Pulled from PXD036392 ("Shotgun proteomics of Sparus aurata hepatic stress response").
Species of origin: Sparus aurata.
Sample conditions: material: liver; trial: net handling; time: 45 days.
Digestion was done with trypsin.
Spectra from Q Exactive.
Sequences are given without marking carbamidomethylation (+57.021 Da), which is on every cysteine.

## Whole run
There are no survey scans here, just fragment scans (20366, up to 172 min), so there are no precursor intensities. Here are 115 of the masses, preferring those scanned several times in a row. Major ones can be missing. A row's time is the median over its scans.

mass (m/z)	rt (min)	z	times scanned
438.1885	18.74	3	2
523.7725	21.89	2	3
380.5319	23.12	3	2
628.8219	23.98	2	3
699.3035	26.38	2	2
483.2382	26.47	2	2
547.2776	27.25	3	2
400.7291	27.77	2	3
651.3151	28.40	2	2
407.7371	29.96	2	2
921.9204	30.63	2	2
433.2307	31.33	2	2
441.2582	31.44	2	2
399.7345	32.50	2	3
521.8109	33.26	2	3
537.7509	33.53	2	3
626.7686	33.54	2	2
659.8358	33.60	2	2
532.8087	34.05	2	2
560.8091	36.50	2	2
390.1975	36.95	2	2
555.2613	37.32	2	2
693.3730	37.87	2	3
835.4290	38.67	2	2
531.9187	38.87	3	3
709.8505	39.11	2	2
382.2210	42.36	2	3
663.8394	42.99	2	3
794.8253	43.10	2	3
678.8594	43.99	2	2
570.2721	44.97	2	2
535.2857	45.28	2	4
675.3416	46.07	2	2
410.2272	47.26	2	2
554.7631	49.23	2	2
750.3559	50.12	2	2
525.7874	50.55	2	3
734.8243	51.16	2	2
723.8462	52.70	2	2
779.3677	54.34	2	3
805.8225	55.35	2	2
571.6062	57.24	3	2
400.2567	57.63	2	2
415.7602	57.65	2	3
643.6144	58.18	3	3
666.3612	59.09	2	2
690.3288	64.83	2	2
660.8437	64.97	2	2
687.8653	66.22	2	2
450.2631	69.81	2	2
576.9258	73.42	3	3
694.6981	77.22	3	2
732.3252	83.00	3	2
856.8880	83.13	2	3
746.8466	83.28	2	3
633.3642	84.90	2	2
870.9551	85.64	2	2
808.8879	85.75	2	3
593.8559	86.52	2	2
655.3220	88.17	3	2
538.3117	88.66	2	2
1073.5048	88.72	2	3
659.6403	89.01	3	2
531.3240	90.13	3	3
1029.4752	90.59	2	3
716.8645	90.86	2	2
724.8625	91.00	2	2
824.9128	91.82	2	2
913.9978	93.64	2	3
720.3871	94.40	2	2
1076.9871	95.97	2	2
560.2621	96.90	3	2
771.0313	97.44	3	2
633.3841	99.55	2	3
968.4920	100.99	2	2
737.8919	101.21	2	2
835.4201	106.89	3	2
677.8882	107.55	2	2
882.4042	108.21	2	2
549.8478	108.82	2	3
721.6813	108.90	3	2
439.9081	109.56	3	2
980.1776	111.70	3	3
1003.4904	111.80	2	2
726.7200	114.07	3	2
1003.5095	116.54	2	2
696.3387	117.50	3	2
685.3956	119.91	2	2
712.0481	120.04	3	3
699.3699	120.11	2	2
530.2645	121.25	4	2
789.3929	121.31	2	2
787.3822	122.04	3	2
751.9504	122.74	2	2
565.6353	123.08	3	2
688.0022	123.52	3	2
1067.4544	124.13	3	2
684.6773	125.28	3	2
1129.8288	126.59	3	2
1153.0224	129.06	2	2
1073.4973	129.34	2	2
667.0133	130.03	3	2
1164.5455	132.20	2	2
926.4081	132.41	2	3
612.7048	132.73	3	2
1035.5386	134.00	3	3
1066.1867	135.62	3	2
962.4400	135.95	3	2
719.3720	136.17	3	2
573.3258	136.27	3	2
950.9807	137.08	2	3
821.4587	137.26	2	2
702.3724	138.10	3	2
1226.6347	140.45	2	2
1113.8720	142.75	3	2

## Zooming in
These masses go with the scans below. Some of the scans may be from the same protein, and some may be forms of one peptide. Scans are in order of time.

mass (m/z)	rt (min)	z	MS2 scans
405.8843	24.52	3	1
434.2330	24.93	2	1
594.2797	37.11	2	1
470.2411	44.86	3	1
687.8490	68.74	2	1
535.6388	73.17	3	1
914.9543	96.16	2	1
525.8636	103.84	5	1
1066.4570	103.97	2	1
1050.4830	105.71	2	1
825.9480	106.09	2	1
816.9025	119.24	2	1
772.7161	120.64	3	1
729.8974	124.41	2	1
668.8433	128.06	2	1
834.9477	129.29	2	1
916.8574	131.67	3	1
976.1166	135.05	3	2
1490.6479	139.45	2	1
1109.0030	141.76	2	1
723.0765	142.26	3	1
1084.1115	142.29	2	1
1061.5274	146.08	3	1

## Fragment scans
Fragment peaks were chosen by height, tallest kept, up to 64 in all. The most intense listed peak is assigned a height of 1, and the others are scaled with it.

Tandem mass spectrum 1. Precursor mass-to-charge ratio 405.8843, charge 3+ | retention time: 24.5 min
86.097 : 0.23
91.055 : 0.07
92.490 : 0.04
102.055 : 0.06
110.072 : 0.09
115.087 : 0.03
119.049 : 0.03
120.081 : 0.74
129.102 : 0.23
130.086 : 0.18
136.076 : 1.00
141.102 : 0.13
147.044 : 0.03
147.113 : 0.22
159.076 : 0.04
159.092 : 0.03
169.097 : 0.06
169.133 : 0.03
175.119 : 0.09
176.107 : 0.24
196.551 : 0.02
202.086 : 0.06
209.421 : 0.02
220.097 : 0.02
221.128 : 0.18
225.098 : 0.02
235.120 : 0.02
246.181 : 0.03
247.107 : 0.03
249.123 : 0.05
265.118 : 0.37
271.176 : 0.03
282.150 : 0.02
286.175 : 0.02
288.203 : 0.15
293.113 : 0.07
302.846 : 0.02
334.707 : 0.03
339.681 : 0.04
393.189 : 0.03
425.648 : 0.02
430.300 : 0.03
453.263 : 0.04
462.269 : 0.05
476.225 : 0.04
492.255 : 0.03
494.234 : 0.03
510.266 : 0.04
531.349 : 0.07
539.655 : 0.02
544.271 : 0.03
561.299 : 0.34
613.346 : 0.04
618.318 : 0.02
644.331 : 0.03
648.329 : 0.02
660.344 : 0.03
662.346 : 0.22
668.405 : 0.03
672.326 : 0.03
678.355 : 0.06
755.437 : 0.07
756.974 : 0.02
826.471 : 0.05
Peak identities: 147.11 (y1 +K), 246.18 (y2 +V), 430.30 (y4 +LA), 531.35 (y5 +T), 668.41 (y6 +H), 334.71 (y6^2), 755.44 (y7 +S), 826.47 (y8 +A), 462.27 (y9^2 +P), 293.11 (b2 +YE), 129.10 (y1-18), 130.09 (y1-17), 453.26 (y9-18^2), 265.12 (a2), 141.10 (int(PA-28)), 159.08 (int(AS)), 169.10 (int(PA)), 225.10 (int(SH)), 286.18 (int(TLA)), 393.19 (int(PASH)), 494.23 (int(PASHT)), 86.10 (immonium L/I), 102.06 (immonium E), 110.07 (immonium H), 136.08 (immonium Y)
Proposed peptide: YEPASHTLAVK, confident, 99%
Protein: Protein disulfide-isomerase A4 (PDIA4, A0A671WKI0)

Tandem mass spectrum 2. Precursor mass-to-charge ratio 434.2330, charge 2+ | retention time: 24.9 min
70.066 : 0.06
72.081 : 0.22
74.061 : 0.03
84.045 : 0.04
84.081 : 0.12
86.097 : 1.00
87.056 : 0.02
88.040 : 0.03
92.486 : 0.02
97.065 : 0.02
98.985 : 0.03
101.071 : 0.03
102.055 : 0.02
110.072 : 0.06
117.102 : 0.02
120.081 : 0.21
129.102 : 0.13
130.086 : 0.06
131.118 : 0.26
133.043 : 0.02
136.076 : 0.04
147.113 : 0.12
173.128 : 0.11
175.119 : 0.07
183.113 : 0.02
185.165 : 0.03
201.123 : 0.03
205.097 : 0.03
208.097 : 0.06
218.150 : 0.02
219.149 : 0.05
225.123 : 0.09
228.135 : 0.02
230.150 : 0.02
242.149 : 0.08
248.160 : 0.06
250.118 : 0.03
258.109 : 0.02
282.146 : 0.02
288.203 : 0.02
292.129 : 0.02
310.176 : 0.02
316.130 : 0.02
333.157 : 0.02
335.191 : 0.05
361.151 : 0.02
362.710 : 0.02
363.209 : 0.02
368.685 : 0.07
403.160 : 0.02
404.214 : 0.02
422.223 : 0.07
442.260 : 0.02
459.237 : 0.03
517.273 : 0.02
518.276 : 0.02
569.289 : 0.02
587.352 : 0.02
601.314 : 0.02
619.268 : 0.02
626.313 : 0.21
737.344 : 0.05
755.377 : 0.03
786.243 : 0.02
Peak identities: 147.11 (y1 +K), 248.16 (y2 +T), 335.19 (y3 +S), 422.22 (y4 +S), 569.29 (y5 +F), 626.31 (y6 +G), 242.15 (b2 +LQ), 129.10 (y1-18), 130.09 (y1-17), 230.15 (y2-18), 404.21 (y4-18), 737.34 (y7-17), 368.69 (y7-18^2), 225.12 (b2-17), 282.15 (b3-17), 205.10 (int(GF)), 292.13 (int(GFS)), 333.16 (int(QGF)), 74.06 (immonium T), 84.05 (immonium Q-17), 84.08 (immonium K-17), 86.10 (immonium L/I), 101.07 (immonium Q), 120.08 (immonium F)
Proposed peptide: LQGFSSTK, confident, 99%
Protein: Argininosuccinate synthase (ASS1, A0A671YST2)

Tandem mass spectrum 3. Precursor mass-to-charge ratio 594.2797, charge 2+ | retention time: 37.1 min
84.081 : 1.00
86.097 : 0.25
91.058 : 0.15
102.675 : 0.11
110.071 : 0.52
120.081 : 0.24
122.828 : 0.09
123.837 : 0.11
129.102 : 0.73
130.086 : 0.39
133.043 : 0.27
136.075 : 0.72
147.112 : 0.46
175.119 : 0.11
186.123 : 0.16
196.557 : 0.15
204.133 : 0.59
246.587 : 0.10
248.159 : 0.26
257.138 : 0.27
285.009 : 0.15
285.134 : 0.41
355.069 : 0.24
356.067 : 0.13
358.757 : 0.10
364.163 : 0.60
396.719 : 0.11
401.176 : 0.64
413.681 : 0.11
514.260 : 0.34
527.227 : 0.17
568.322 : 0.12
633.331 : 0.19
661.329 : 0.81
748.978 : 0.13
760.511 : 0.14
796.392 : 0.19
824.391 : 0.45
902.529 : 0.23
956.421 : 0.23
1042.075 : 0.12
Peak identities: 147.11 (y1 +K), 204.13 (y2 +G), 364.16 (y3 +C), 527.23 (y4 +Y), 401.18 (b3 +RED), 514.26 (b4 +I), 661.33 (b5 +F), 824.39 (b6 +Y), 129.10 (y1-18), 130.09 (y1-17), 186.12 (y2-18), 633.33 (a5), 796.39 (a6), 84.08 (immonium K-17), 86.10 (immonium L/I), 120.08 (immonium F), 133.04 (immonium C(cam)), 136.08 (immonium Y)
Proposed peptide: REDIFYCGK, confident, 99%
Protein: NADP-dependent oxidoreductase domain-containing protein (LOC115595426, A0A671V8K8)

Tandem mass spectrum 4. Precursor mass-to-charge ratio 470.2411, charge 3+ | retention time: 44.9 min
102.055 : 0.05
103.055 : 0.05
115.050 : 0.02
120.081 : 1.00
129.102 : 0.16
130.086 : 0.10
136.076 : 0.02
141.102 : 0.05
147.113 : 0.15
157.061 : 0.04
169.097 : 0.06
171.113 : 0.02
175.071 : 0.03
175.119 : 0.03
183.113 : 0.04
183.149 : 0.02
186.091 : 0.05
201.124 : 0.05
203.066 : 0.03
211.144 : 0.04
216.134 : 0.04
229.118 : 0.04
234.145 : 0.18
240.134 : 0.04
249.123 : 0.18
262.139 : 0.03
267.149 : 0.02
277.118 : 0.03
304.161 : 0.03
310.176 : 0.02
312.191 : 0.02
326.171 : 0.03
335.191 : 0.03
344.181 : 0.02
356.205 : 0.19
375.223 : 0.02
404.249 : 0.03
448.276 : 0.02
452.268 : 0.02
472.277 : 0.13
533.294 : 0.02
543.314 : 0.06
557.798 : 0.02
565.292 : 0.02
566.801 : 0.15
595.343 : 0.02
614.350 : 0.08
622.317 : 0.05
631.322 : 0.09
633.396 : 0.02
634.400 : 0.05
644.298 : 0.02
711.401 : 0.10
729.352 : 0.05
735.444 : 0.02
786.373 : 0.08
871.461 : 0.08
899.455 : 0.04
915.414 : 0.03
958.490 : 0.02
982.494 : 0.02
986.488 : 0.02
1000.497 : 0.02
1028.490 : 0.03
Peak identities: 147.11 (y1 +K), 234.15 (y2 +S), 404.25 (y4 +GL), 533.29 (y5 +E), 267.15 (y5^2), 452.27 (y8^2 +RTL), 566.80 (y11^2 +GGD), 631.32 (y12^2 +E), 277.12 (b2 +FE), 129.10 (y1-18), 130.09 (y1-17), 216.13 (y2-18), 557.80 (y11-18^2), 622.32 (y12-18^2), 249.12 (a2), 115.05 (int(GG)), 171.11 (int(GL)), 183.11 (int(LS-18)), 201.12 (int(LS)), 326.17 (int(TLE-18)), 344.18 (int(TLE)), 102.06 (immonium E), 120.08 (immonium F)
Proposed peptide: FEGGDRTLEGLSK, confident, 99%
Protein: Protein disulfide-isomerase A4 (PDIA4, A0A671WKI0)

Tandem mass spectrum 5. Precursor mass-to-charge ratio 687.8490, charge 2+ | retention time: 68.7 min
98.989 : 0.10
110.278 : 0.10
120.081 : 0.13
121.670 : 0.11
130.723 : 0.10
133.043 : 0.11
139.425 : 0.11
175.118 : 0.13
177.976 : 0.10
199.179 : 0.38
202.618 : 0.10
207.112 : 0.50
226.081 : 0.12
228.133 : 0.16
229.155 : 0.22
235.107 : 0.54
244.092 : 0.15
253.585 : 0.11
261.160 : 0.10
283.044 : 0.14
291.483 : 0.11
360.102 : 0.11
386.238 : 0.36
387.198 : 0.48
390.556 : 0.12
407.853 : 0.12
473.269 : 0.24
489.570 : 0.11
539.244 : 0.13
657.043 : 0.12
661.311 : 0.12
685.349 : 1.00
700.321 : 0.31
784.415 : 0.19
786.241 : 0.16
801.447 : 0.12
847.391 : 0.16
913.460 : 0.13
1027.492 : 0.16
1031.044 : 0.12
Peak identities: 386.24 (y4), 473.27 (y5 +S), 685.35 (y7 +PD), 784.42 (y8 +V), 913.46 (y9 +E), 1027.49 (y10 +N), 235.11 (b2 +SF), 207.11 (a2), 226.08 (int(NE-18)), 228.13 (int(IN)), 244.09 (int(NE)), 261.16 (int(FI)), 539.24 (int(PDSPAA)), 120.08 (immonium F)
Proposed peptide: SFINEVPDSPAAK, confident, 99%
Protein: NUBP iron-sulfur cluster assembly factor 1, cytosolic (NUBP1, A0A671XUI6)

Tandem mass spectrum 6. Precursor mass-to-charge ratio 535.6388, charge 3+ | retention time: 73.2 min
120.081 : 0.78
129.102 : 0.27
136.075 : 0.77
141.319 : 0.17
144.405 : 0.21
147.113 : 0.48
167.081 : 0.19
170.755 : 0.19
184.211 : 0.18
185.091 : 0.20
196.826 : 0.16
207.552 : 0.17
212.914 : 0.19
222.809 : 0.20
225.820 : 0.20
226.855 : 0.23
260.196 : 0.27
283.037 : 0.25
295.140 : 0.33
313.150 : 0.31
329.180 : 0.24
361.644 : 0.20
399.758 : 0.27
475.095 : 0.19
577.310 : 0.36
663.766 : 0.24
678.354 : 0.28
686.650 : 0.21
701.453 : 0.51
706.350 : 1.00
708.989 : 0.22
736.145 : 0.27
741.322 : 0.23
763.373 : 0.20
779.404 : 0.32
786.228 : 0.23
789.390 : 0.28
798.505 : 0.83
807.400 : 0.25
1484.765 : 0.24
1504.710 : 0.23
Peak identities: 147.11 (y1 +K), 260.20 (y2 +L), 701.45 (y7), 798.51 (y8 +P), 399.76 (y8^2), 577.31 (b5), 706.35 (b6 +E), 807.40 (b7 +T), 129.10 (y1-18), 789.39 (b7-18), 678.35 (a6), 779.40 (a7), 313.15 (int(TPGG)), 329.18 (int(GGTI)), 136.08 (immonium Y)
Proposed peptide: SRGIYETPGGTILLK, probable, 90%
Protein: Argininosuccinate synthase (ASS1, A0A671YST2)

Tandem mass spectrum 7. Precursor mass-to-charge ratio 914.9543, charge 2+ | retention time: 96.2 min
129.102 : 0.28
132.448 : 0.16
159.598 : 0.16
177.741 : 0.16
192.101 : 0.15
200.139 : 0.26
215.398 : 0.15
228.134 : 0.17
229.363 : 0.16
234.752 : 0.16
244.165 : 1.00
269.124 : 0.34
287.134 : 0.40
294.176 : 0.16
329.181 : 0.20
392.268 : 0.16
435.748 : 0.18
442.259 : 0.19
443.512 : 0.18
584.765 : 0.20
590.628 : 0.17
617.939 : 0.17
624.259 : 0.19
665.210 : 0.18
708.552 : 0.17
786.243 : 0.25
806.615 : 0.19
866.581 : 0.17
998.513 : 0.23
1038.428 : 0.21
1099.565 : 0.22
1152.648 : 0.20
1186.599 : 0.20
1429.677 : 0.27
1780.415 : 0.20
Peak identities: 244.17 (y2 +PK), 998.51 (y8), 1099.57 (y9 +T), 1186.60 (y10 +S), 1429.68 (y12 +EN), 287.13 (b3 +ATN), 129.10 (y1-18), 269.12 (b3-18), 329.18 (int(TNL))
Proposed peptide: ATNLENSTYDLYSIPK, probable, 90%
Protein: Coatomer subunit alpha (COPA, A0A671W9R9)

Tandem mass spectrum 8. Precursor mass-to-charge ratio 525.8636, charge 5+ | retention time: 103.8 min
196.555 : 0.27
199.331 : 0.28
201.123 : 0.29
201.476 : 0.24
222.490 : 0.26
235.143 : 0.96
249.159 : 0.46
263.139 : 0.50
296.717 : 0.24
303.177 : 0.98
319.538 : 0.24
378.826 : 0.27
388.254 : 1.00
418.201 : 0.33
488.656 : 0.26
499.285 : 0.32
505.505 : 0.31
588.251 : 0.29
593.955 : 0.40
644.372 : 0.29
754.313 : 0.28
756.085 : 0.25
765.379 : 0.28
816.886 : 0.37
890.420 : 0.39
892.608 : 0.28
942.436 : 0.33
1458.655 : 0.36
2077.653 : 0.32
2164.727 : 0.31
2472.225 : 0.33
Peak identities: 388.25 (y4), 644.37 (y7 +GAQ), 263.14 (b2 +VY), 816.89 (b13^2), 890.42 (b14^2 +F), 593.96 (b14^3), 499.29 (y5-17), 235.14 (a2)
Proposed peptide: VYLEEHHPDRVQEFMAGAQGALK, possible, 60%
Protein: Translationally-controlled tumor protein homolog (TPT1, A0A671WRH3), if the peptide is right

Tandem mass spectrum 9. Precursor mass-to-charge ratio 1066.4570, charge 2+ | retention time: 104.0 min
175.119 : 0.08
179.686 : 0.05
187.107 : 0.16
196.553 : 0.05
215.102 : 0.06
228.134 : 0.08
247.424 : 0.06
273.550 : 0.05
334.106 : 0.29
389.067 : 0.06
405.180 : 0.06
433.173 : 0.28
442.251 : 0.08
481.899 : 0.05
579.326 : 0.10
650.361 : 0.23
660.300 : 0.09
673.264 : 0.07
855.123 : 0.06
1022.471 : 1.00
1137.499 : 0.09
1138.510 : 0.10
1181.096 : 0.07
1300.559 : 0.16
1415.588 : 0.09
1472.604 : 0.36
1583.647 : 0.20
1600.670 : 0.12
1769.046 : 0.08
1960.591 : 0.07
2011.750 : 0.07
Peak identities: 175.12 (y1 +R), 579.33 (y5), 650.36 (y6 +A), 1022.47 (y9 +PCD), 1137.50 (y10 +D), 1300.56 (y11 +Y), 1415.59 (y12 +D), 1472.60 (y13 +G), 1600.67 (y14 +Q), 187.11 (b2 +VS), 433.17 (b4 +MD), 660.30 (b6 +VQ), 1583.65 (y14-17), 405.18 (a4), 215.10 (int(DV)), 228.13 (int(VQ)), 334.11 (int(SMD)), 1138.51 (y10+i)
Proposed peptide: VSMDVQGDYDPCDASGFIR, confident, 99%
Protein: Argininosuccinate synthase (ASS1, A0A671YST2)

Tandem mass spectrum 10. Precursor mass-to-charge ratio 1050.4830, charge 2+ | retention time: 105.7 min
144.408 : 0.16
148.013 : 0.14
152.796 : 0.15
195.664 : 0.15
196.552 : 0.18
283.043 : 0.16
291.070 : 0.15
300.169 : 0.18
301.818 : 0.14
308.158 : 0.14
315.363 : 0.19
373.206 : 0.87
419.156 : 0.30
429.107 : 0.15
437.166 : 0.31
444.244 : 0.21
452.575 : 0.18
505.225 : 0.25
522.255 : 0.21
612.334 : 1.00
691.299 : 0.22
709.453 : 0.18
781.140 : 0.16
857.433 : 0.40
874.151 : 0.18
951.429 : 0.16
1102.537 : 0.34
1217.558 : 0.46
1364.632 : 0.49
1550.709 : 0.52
Peak identities: 373.21 (y3 +PEK), 444.24 (y4 +A), 612.33 (y6 +PA), 857.43 (y9 +GST), 1102.54 (y12 +SSA), 1217.56 (y13 +D), 1364.63 (y14 +F), 1550.71 (y15 +W), 437.17 (b4), 419.16 (b4-18), 300.17 (int(LW))
Proposed peptide: YGTDLWFDSSAGSTPAAPEK, probable, 90%
Protein: ADP-ribosylation factor GTPase-activating protein 2 (ARFGAP2, A0A671XEL3)

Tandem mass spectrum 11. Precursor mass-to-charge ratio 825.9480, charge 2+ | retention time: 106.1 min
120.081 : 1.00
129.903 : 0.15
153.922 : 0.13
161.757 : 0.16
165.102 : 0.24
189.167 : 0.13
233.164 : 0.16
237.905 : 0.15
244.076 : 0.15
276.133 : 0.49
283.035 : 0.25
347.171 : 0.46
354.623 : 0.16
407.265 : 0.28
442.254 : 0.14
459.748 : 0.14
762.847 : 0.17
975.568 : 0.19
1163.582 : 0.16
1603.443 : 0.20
Peak identities: 407.27 (y3 +FIK), 975.57 (y9), 276.13 (b2 +FQ), 347.17 (b3 +A), 120.08 (immonium F)
Proposed peptide: FQALESGANNVIFIK, probable, 90%
Protein: THUMP domain-containing protein 1 (THUMPD1, A0A671TQC2)

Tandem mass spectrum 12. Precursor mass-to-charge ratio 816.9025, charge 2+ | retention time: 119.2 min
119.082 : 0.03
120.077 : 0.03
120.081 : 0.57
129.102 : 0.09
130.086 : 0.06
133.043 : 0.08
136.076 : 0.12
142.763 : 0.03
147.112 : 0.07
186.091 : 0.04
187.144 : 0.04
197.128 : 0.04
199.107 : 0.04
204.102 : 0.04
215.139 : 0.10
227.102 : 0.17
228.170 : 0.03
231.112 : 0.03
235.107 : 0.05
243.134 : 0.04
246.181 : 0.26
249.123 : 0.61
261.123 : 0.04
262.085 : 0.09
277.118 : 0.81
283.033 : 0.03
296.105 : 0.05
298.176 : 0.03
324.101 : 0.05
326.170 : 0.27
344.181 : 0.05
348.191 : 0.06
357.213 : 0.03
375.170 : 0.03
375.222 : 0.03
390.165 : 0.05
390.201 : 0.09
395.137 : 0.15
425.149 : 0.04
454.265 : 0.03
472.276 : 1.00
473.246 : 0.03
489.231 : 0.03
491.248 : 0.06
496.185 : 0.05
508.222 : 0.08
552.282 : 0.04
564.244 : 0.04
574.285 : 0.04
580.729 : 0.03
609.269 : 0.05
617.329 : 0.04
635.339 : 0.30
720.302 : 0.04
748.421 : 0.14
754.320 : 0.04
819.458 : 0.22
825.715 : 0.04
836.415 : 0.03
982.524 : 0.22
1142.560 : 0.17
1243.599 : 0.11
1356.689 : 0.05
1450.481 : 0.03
Peak identities: 147.11 (y1 +K), 246.18 (y2 +V), 375.22 (y3 +E), 472.28 (y4 +P), 635.34 (y5 +Y), 748.42 (y6 +L), 819.46 (y7 +A), 982.52 (y8 +Y), 1142.56 (y9 +C), 1243.60 (y10 +T), 1356.69 (y11 +L), 277.12 (b2 +FE), 390.20 (b3 +L), 491.25 (b4 +T), 129.10 (y1-18), 130.09 (y1-17), 228.17 (y2-18), 357.21 (y3-18), 454.27 (y4-18), 617.33 (y5-18), 249.12 (a2), 187.14 (int(LT-28)), 197.13 (int(LT-18)), 199.11 (int(PE-28)), 215.14 (int(LT)), 227.10 (int(PE)), 235.11 (int(YA)), 243.13 (int(EL)), 261.12 (int(YP)), 262.09 (int(TC)), 296.11 (int(CY-28)), 324.10 (int(CY)), 326.17 (int(PEV)), 344.18 (int(ELT)), 348.19 (int(YAL)), 375.17 (int(LTC)), 390.17 (int(YPE)), 395.14 (int(CYA)), 425.15 (int(TCY)), 489.23 (int(YPEV)), 496.19 (int(TCYA)), 508.22 (int(CYAL)), 120.08 (immonium F), 133.04 (immonium C(cam)), 136.08 (immonium Y)
Proposed peptide: FELTCYALYPEVK, confident, 99%
Protein: Argininosuccinate synthase (ASS1, A0A671YST2)

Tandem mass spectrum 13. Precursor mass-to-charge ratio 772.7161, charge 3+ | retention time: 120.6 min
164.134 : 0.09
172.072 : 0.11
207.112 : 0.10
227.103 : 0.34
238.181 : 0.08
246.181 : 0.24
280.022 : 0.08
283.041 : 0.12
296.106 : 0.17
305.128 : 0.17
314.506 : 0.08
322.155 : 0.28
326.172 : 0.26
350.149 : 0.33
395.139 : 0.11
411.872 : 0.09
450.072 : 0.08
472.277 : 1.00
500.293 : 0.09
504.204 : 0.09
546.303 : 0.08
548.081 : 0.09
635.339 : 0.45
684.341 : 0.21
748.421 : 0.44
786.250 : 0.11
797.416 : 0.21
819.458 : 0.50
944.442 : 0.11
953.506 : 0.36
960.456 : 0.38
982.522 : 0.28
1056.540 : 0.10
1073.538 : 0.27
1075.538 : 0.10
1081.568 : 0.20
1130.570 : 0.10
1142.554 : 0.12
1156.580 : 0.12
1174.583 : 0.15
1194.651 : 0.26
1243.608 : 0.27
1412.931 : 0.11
Against scan 12, the neutral mass is about 683.34 Da heavier. Recurring here: scan 12's y2, y4, y5, y6, y7, y8, y9 and y10. Moved by the same mass: scan 12's b2 to 960.46 (b8 here), b3 to 1073.54 (b9 here), b4 to 1174.58 (b10 here).
Peak identities: 246.18 (y2 +VK), 472.28 (y4 +PE), 635.34 (y5 +Y), 748.42 (y6 +L), 819.46 (y7 +A), 982.52 (y8 +Y), 1142.55 (y9 +C), 1243.61 (y10 +T), 172.07 (b2 +GN), 684.34 (b6), 960.46 (b8 +FE), 1073.54 (b9 +L), 1174.58 (b10 +T), 1156.58 (b10-18), 227.10 (int(PE)), 326.17 (int(PEV)), 395.14 (int(CYA)), 546.30 (int(IRFE))
Proposed peptide: GNDQIRFELTCYALYPEVK, confident, 99%
Protein: Argininosuccinate synthase (ASS1, A0A671YST2)

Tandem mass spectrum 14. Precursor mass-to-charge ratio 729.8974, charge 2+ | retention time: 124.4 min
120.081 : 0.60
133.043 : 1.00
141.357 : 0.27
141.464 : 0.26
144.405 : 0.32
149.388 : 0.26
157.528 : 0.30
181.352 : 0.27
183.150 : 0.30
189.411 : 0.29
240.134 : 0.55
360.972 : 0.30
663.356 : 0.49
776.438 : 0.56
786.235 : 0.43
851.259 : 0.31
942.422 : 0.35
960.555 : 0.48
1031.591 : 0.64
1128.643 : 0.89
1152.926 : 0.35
Peak identities: 663.36 (y5), 776.44 (y6 +L), 960.56 (y8 +AL), 1031.59 (y9 +A), 1128.64 (y10 +P), 240.13 (int(PAA)), 120.08 (immonium F), 133.04 (immonium C(cam))
Proposed peptide: LGCPAALLNFNIR, probable, 90%
Protein: long-chain-fatty-acid--CoA ligase (zgc:101540, A0A671VW23)

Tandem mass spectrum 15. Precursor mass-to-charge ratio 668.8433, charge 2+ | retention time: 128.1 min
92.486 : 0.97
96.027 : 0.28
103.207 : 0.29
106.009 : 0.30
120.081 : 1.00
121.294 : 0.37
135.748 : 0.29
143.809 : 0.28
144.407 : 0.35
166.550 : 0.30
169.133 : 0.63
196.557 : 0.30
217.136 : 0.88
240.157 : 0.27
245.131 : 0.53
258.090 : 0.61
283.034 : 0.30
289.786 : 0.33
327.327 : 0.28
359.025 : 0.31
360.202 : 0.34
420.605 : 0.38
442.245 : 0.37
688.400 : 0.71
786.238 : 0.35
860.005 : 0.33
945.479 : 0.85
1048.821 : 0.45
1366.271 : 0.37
Peak identities: 688.40 (y6), 945.48 (y8 +PC), 245.13 (b2 +LM), 217.14 (a2), 120.08 (immonium F)
Proposed peptide: LMFPCPFSPLK, probable, 90%
Protein: Nipsnap homolog 3A (C. elegans) (NIPSNAP3B, A0A671TW62)

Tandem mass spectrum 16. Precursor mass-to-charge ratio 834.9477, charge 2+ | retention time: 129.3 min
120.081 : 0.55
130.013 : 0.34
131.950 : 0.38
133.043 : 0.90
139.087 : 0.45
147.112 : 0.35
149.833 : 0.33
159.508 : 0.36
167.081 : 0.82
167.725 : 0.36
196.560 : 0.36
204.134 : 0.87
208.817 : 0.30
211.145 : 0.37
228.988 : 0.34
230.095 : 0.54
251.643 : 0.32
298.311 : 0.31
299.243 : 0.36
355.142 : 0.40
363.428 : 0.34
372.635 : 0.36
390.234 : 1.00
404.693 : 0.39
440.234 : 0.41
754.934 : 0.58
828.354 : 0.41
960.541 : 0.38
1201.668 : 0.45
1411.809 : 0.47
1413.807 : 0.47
Peak identities: 147.11 (y1 +K), 204.13 (y2 +G), 390.23 (y4 +SV), 1201.67 (y11), 1411.81 (y13 +PL), 754.93 (y14^2 +P), 355.14 (b3 +CPP), 133.04 (a1), 230.10 (a2)
Proposed peptide: CPPLLEDELLVSVGK, confident, 99%
Protein: NADP-dependent oxidoreductase domain-containing protein (LOC115595426, A0A671V8K8)

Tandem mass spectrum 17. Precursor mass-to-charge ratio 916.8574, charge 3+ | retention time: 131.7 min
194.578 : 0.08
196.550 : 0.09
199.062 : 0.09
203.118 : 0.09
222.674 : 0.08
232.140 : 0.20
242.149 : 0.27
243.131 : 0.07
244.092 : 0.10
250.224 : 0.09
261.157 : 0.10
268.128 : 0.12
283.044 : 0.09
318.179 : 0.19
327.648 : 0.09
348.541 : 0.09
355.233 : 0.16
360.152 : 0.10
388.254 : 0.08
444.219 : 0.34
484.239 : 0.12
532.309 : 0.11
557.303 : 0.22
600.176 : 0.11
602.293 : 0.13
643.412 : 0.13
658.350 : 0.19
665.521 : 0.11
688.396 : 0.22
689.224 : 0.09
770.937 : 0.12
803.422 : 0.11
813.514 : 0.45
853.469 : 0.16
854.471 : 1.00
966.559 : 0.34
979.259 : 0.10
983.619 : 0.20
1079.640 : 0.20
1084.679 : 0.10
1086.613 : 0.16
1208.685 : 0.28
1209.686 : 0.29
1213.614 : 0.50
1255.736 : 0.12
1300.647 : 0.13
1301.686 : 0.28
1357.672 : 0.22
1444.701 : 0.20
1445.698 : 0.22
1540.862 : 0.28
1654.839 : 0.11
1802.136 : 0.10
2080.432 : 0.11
Peak identities: 388.25 (y4), 643.41 (y7 +ALA), 813.51 (y9 +GL), 983.62 (y11 +GI), 1084.68 (y12 +T), 1255.74 (y14 +GN), 1540.86 (y17 +PTS), 770.94 (y17^2), 242.15 (b3 +AGI), 355.23 (b4 +L), 853.47 (b9), 966.56 (b10 +I), 1079.64 (b11 +I), 1208.69 (b12 +E), 360.15 (int(TSGN)), 484.24 (int(PGDTI)), 1209.69 (b12+i)
Proposed peptide: AGILKPGDTIIEPTSGNTGIGLALAAAVK, probable, 90%
Protein: Cystathionine beta-synthase (CBS, A0A671XCX4)
Further peaks fit a co-eluting peptide: GIFASGSPFDPVTLPDGR (2+, m/z 916.96): 232.14 (y2), 318.18 (b3), 444.22 (y4), 557.30 (y5), 658.35 (y6), 854.47 (y8), 1213.61 (y11), 1300.65 (y12), 1357.67 (y13), 1444.70 (y14)

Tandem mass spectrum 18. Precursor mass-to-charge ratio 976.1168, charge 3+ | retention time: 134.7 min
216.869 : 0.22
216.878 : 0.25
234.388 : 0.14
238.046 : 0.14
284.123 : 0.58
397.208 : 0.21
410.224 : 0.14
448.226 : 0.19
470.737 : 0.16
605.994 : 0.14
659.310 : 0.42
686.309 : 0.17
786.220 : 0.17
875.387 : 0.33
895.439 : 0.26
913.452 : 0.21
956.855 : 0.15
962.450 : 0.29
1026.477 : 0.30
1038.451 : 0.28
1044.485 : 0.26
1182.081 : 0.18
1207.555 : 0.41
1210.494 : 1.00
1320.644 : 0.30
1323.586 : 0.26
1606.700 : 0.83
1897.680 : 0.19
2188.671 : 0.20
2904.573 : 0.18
Peak identities: 659.31 (y5), 875.39 (y7 +TD), 1038.45 (y8 +Y), 1210.49 (y10 +GD), 1323.59 (y11 +I), 1606.70 (y14 +PAD), 913.45 (b9), 1044.49 (b10 +M), 1207.56 (b11 +Y), 1320.64 (b12 +L), 1026.48 (b19^2), 895.44 (b9-18), 448.23 (b9-18^2), 284.12 (int(PAD)), 397.21 (int(LPAD))
Proposed peptide: AFVHQSAATMYLPADIGDYTDFYSSR, probable, 90%
Protein: Fumarylacetoacetase (FAH, A0A671THB9)

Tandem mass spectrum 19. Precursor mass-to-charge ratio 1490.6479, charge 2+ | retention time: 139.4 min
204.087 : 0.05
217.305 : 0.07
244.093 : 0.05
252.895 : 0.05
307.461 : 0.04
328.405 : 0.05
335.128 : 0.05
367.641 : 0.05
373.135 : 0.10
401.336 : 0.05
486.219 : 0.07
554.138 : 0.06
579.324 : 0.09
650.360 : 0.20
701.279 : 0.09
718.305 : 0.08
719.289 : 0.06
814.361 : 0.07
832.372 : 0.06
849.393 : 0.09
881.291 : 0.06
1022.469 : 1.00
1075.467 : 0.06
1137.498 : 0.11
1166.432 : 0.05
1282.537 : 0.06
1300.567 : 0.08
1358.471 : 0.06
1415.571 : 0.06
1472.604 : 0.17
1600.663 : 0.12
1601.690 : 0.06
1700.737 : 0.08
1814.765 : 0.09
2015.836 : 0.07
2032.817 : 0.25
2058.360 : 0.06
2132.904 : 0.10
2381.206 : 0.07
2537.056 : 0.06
Relative to scan 9, the neutral mass is about 848.38 Da heavier. Recurring here: scan 9's y5, y6, y9, y10, y11, y12, y13 and y14.
Peak identities: 579.32 (y5), 650.36 (y6 +A), 1022.47 (y9 +PCD), 1137.50 (y10 +D), 1300.57 (y11 +Y), 1415.57 (y12 +D), 1472.60 (y13 +G), 1600.66 (y14 +Q), 1814.77 (y16 +DV), 2032.82 (y18 +SM), 849.39 (b7), 1282.54 (y11-18), 718.31 (b6-18), 719.29 (b6-17), 832.37 (b7-17), 244.09 (int(NE)), 373.14 (int(NEE)), 486.22 (int(NEEL))
Proposed peptide: SLYNEELVSMDVQGDYDPCDASGFIR, probable, 90%
Protein: Argininosuccinate synthase (ASS1, A0A671YST2)

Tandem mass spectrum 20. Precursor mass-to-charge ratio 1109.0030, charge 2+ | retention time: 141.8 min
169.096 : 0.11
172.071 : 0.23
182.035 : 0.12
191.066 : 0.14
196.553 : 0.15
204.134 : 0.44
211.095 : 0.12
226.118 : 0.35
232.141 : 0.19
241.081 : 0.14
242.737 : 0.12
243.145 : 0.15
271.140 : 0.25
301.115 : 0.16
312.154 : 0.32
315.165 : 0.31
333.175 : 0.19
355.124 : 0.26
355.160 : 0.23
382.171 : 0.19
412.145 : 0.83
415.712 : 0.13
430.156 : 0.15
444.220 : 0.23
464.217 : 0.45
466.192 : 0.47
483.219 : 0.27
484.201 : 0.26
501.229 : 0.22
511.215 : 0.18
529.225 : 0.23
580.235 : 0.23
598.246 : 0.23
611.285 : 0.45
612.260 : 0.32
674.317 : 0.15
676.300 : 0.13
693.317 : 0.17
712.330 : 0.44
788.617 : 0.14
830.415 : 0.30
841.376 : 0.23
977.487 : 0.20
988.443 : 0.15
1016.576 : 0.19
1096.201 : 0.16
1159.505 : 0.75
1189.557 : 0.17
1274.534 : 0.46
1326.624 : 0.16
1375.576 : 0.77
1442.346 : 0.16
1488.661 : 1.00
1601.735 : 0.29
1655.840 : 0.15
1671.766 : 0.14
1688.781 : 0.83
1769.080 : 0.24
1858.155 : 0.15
Peak identities: 204.13 (y2 +GK), 333.18 (y3 +E), 464.22 (y4 +M), 611.29 (y5 +F), 712.33 (y6 +T), 841.38 (y7 +E), 988.44 (y8 +F), 1159.51 (y10 +GN), 1274.53 (y11 +D), 1375.58 (y12 +T), 1488.66 (y13 +L), 1601.74 (y14 +I), 1688.78 (y15 +S), 430.16 (b4), 529.23 (b5 +V), 315.17 (y3-18), 1671.77 (y15-17), 241.08 (b2-18), 355.12 (b3-18), 412.15 (b4-18), 511.22 (b5-18), 598.25 (b6-18), 501.23 (a5), 172.07 (int(NG)), 271.14 (int(NGV)), 301.12 (int(ENG))
Proposed peptide: EENGVSILTDGNFETFMEGK, confident, 99%
Protein: Protein disulfide-isomerase A4 (PDIA4, A0A671WKI0)

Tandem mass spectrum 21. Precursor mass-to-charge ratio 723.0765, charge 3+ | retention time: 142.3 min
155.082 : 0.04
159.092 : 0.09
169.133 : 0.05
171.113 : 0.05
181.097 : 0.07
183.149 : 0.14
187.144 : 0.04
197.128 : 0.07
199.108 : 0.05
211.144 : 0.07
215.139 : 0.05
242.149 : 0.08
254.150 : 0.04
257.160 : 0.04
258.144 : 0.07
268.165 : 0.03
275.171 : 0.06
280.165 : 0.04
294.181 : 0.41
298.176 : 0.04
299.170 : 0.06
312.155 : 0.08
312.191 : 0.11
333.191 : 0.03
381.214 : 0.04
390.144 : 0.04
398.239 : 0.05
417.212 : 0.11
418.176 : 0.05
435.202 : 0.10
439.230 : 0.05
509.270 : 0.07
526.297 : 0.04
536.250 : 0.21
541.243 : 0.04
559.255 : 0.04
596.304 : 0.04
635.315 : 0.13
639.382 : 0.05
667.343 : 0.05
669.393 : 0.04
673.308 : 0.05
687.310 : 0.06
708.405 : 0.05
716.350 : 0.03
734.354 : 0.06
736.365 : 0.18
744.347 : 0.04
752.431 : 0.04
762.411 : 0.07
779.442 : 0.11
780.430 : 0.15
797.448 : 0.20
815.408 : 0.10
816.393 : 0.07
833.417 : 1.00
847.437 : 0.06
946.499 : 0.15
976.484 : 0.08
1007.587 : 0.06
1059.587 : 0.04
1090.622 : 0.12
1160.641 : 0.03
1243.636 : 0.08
Peak identities: 275.17 (y2 +QK), 435.20 (y3 +C), 536.25 (y4 +T), 635.32 (y5 +V), 736.37 (y6 +T), 833.42 (y7 +P), 417.21 (y7^2), 946.50 (y8 +L), 1059.59 (y9 +I), 1160.64 (y10 +T), 242.15 (b2 +LQ), 299.17 (b3 +G), 526.30 (b5 +LN), 639.38 (b6 +L), 797.45 (b8 +SA), 1007.59 (b10 +PL), 257.16 (y2-18), 258.14 (y2-17), 418.18 (y3-17), 815.41 (y7-18), 816.39 (y7-17), 509.27 (b5-17), 708.41 (b7-18), 779.44 (b8-18), 780.43 (b8-17), 1090.62 (b11-18), 171.11 (int(GL)), 181.10 (int(PT-18)), 183.15 (int(PL-28)), 187.14 (int(LT-28)), 197.13 (int(LT-18)), 199.11 (int(PT)), 211.14 (int(PL)), 215.14 (int(LT)), 280.17 (int(PTV-18)), 294.18 (int(PLT-18)), 298.18 (int(PTV)), 312.19 (int(PLT)), 390.14 (int(TCQ)), 398.24 (int(GLNL)), 559.26 (int(PTVTC)), 687.31 (int(PTVTCQ))
Proposed peptide: LQGLNLSAPLTILPTVTCQK, confident, 99%
Protein: Cystathionine beta-synthase (CBS, A0A671XCX4)

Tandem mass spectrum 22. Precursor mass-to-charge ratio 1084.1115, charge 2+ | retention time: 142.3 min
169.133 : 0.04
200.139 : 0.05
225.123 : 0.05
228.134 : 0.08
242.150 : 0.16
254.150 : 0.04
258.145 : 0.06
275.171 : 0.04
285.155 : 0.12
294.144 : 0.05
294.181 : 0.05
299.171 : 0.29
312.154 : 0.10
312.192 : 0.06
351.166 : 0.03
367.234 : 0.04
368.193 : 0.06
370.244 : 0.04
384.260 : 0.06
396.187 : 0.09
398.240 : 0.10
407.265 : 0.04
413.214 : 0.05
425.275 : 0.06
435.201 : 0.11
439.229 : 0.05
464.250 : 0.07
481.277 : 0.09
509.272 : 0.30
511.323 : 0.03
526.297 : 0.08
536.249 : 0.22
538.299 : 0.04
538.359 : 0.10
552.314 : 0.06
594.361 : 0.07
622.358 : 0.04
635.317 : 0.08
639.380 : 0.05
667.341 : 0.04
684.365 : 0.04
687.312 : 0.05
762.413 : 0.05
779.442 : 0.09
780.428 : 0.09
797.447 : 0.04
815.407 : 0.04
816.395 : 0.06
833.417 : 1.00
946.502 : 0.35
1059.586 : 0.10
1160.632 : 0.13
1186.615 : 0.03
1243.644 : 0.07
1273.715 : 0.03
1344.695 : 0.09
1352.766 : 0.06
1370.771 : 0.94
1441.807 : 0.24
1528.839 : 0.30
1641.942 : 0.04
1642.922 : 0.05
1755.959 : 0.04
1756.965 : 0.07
The same neutral mass as scan 21, at another charge and at about the same time. Recurring here: that scan's y2, y3, y4, y5, y7, y8, y9 and y10.
Peak identities: 275.17 (y2 +QK), 435.20 (y3 +C), 536.25 (y4 +T), 635.32 (y5 +V), 833.42 (y7 +PT), 946.50 (y8 +L), 1059.59 (y9 +I), 1160.63 (y10 +T), 1273.72 (y11 +L), 1370.77 (y12 +P), 1441.81 (y13 +A), 1528.84 (y14 +S), 1755.96 (y16 +NL), 242.15 (b2 +LQ), 299.17 (b3 +G), 526.30 (b5 +LN), 639.38 (b6 +L), 797.45 (b8 +SA), 258.15 (y2-17), 815.41 (y7-18), 816.40 (y7-17), 1352.77 (y12-18), 225.12 (b2-17), 509.27 (b5-17), 622.36 (b6-17), 779.44 (b8-18), 780.43 (b8-17), 200.14 (int(LN-28)), 228.13 (int(LN)), 285.16 (int(GLN)), 294.18 (int(PLT-18)), 312.19 (int(PLT)), 398.24 (int(GLNL)), 413.21 (int(QGLN)), 425.28 (int(PLTI)), 538.36 (int(PLTIL)), 687.31 (int(PTVTCQ)), 1756.97 (y16+i)
Proposed peptide: LQGLNLSAPLTILPTVTCQK, confident, 99%
Protein: Cystathionine beta-synthase (CBS, A0A671XCX4)

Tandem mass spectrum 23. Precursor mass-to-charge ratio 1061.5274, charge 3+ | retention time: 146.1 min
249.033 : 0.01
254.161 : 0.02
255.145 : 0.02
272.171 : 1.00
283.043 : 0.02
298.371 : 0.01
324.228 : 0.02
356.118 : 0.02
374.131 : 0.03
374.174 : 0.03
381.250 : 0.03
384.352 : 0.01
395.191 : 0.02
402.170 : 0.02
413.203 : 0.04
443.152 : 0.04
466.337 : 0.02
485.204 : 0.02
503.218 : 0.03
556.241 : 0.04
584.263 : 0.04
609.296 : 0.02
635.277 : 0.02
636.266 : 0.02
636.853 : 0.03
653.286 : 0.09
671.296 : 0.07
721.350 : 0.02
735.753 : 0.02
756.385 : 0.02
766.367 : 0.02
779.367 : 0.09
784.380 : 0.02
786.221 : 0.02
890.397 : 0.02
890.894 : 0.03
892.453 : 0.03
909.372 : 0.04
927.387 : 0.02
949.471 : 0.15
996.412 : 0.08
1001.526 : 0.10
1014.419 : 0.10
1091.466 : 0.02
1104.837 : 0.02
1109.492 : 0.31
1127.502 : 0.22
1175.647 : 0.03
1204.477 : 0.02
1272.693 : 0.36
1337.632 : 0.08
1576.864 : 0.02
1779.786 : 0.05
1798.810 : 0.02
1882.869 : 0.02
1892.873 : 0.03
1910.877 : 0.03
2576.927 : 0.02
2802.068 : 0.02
Peak identities: 272.17 (y2 +PR), 779.37 (y7), 892.45 (y8 +L), 949.47 (y9 +G), 1175.65 (y11 +LI), 1272.69 (y12 +P), 636.85 (y12^2), 402.17 (b3 +(ac)-MDL), 503.22 (b4 +T), 927.39 (b8), 1014.42 (b9 +S), 1127.50 (b10 +I), 1337.63 (b12 +PL), 1910.88 (b18), 254.16 (y2-18), 255.15 (y2-17), 485.20 (b4-18), 556.24 (b5-18), 909.37 (b8-18), 996.41 (b9-18), 1109.49 (b10-18), 1779.79 (b17-18), 890.40 (b17-18^2), 890.89 (b17-17^2), 1892.87 (b18-18), 374.17 (a3), 324.23 (int(IPL)), 374.13 (int(SDGN)), 381.25 (int(PLIG)), 413.20 (int(PLSD)), 584.26 (int(PLSDGN))
Proposed peptide: (ac)-MDLTAESHSIPLSDGNSIPLIGLGTYADPR, probable, 90%
Protein: NADP-dependent oxidoreductase domain-containing protein (LOC115595426, A0A671V8K8)

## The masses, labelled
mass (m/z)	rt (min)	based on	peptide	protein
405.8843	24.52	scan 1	YEPASHTLAVK	PDIA4
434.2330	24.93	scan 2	LQGFSSTK	ASS1
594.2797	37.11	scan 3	REDIFYCGK	NADP-dependent oxidoreductase domain-containing protein (A0A671V8K8)
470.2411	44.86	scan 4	FEGGDRTLEGLSK	PDIA4
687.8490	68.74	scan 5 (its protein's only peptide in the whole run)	SFINEVPDSPAAK	NUBP1 (rests on one peptide)
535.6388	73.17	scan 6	SRGIYETPGGTILLK	ASS1
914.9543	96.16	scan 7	ATNLENSTYDLYSIPK	COPA
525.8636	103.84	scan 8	VYLEEHHPDRVQEFMAGAQGALK (uncertain)	TPT1, if the peptide is right
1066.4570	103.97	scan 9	VSMDVQGDYDPCDASGFIR	ASS1
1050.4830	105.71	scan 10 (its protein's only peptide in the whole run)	YGTDLWFDSSAGSTPAAPEK	ARFGAP2 (rests on one peptide)
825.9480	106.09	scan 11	FQALESGANNVIFIK	THUMPD1
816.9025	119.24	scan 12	FELTCYALYPEVK	ASS1
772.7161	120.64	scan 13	GNDQIRFELTCYALYPEVK	ASS1
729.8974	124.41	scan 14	LGCPAALLNFNIR	long-chain-fatty-acid--CoA ligase (A0A671VW23)
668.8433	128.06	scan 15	LMFPCPFSPLK	NIPSNAP3B
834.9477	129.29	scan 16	CPPLLEDELLVSVGK	NADP-dependent oxidoreductase domain-containing protein (A0A671V8K8)
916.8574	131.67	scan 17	AGILKPGDTIIEPTSGNTGIGLALAAAVK	CBS
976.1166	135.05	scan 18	AFVHQSAATMYLPADIGDYTDFYSSR	FAH
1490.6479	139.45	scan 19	SLYNEELVSMDVQGDYDPCDASGFIR	ASS1
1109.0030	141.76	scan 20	EENGVSILTDGNFETFMEGK	PDIA4
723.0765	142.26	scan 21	LQGLNLSAPLTILPTVTCQK	CBS
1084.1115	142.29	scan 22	LQGLNLSAPLTILPTVTCQK	CBS
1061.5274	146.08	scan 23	(ac)-MDLTAESHSIPLSDGNSIPLIGLGTYADPR	NADP-dependent oxidoreductase domain-containing protein (A0A671V8K8)

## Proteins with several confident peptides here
- Scans 1, 4 and 20: 3 peptides of Protein disulfide-isomerase A4 (PDIA4, A0A671WKI0). These scans cover residues 55-74, 362-372 and 612-624 of its 640 residues.
- Scans 2, 6, 9, 12, 13 and 19: 6 peptides of Argininosuccinate synthase (ASS1, A0A671YST2). These scans cover residues 121-139, 277-291, 367-392 and 404-411 of its 412 residues.
- Scans 3, 16 and 23: 3 peptides of NADP-dependent oxidoreductase domain-containing protein (LOC115595426, A0A671V8K8). These scans cover residues 1-30, 79-87 and 235-249 of its 328 residues.
- Scans 17, 21 and 22: 2 peptides of Cystathionine beta-synthase (CBS, A0A671XCX4). These scans cover residues 157-185 and 438-457 of its 597 residues.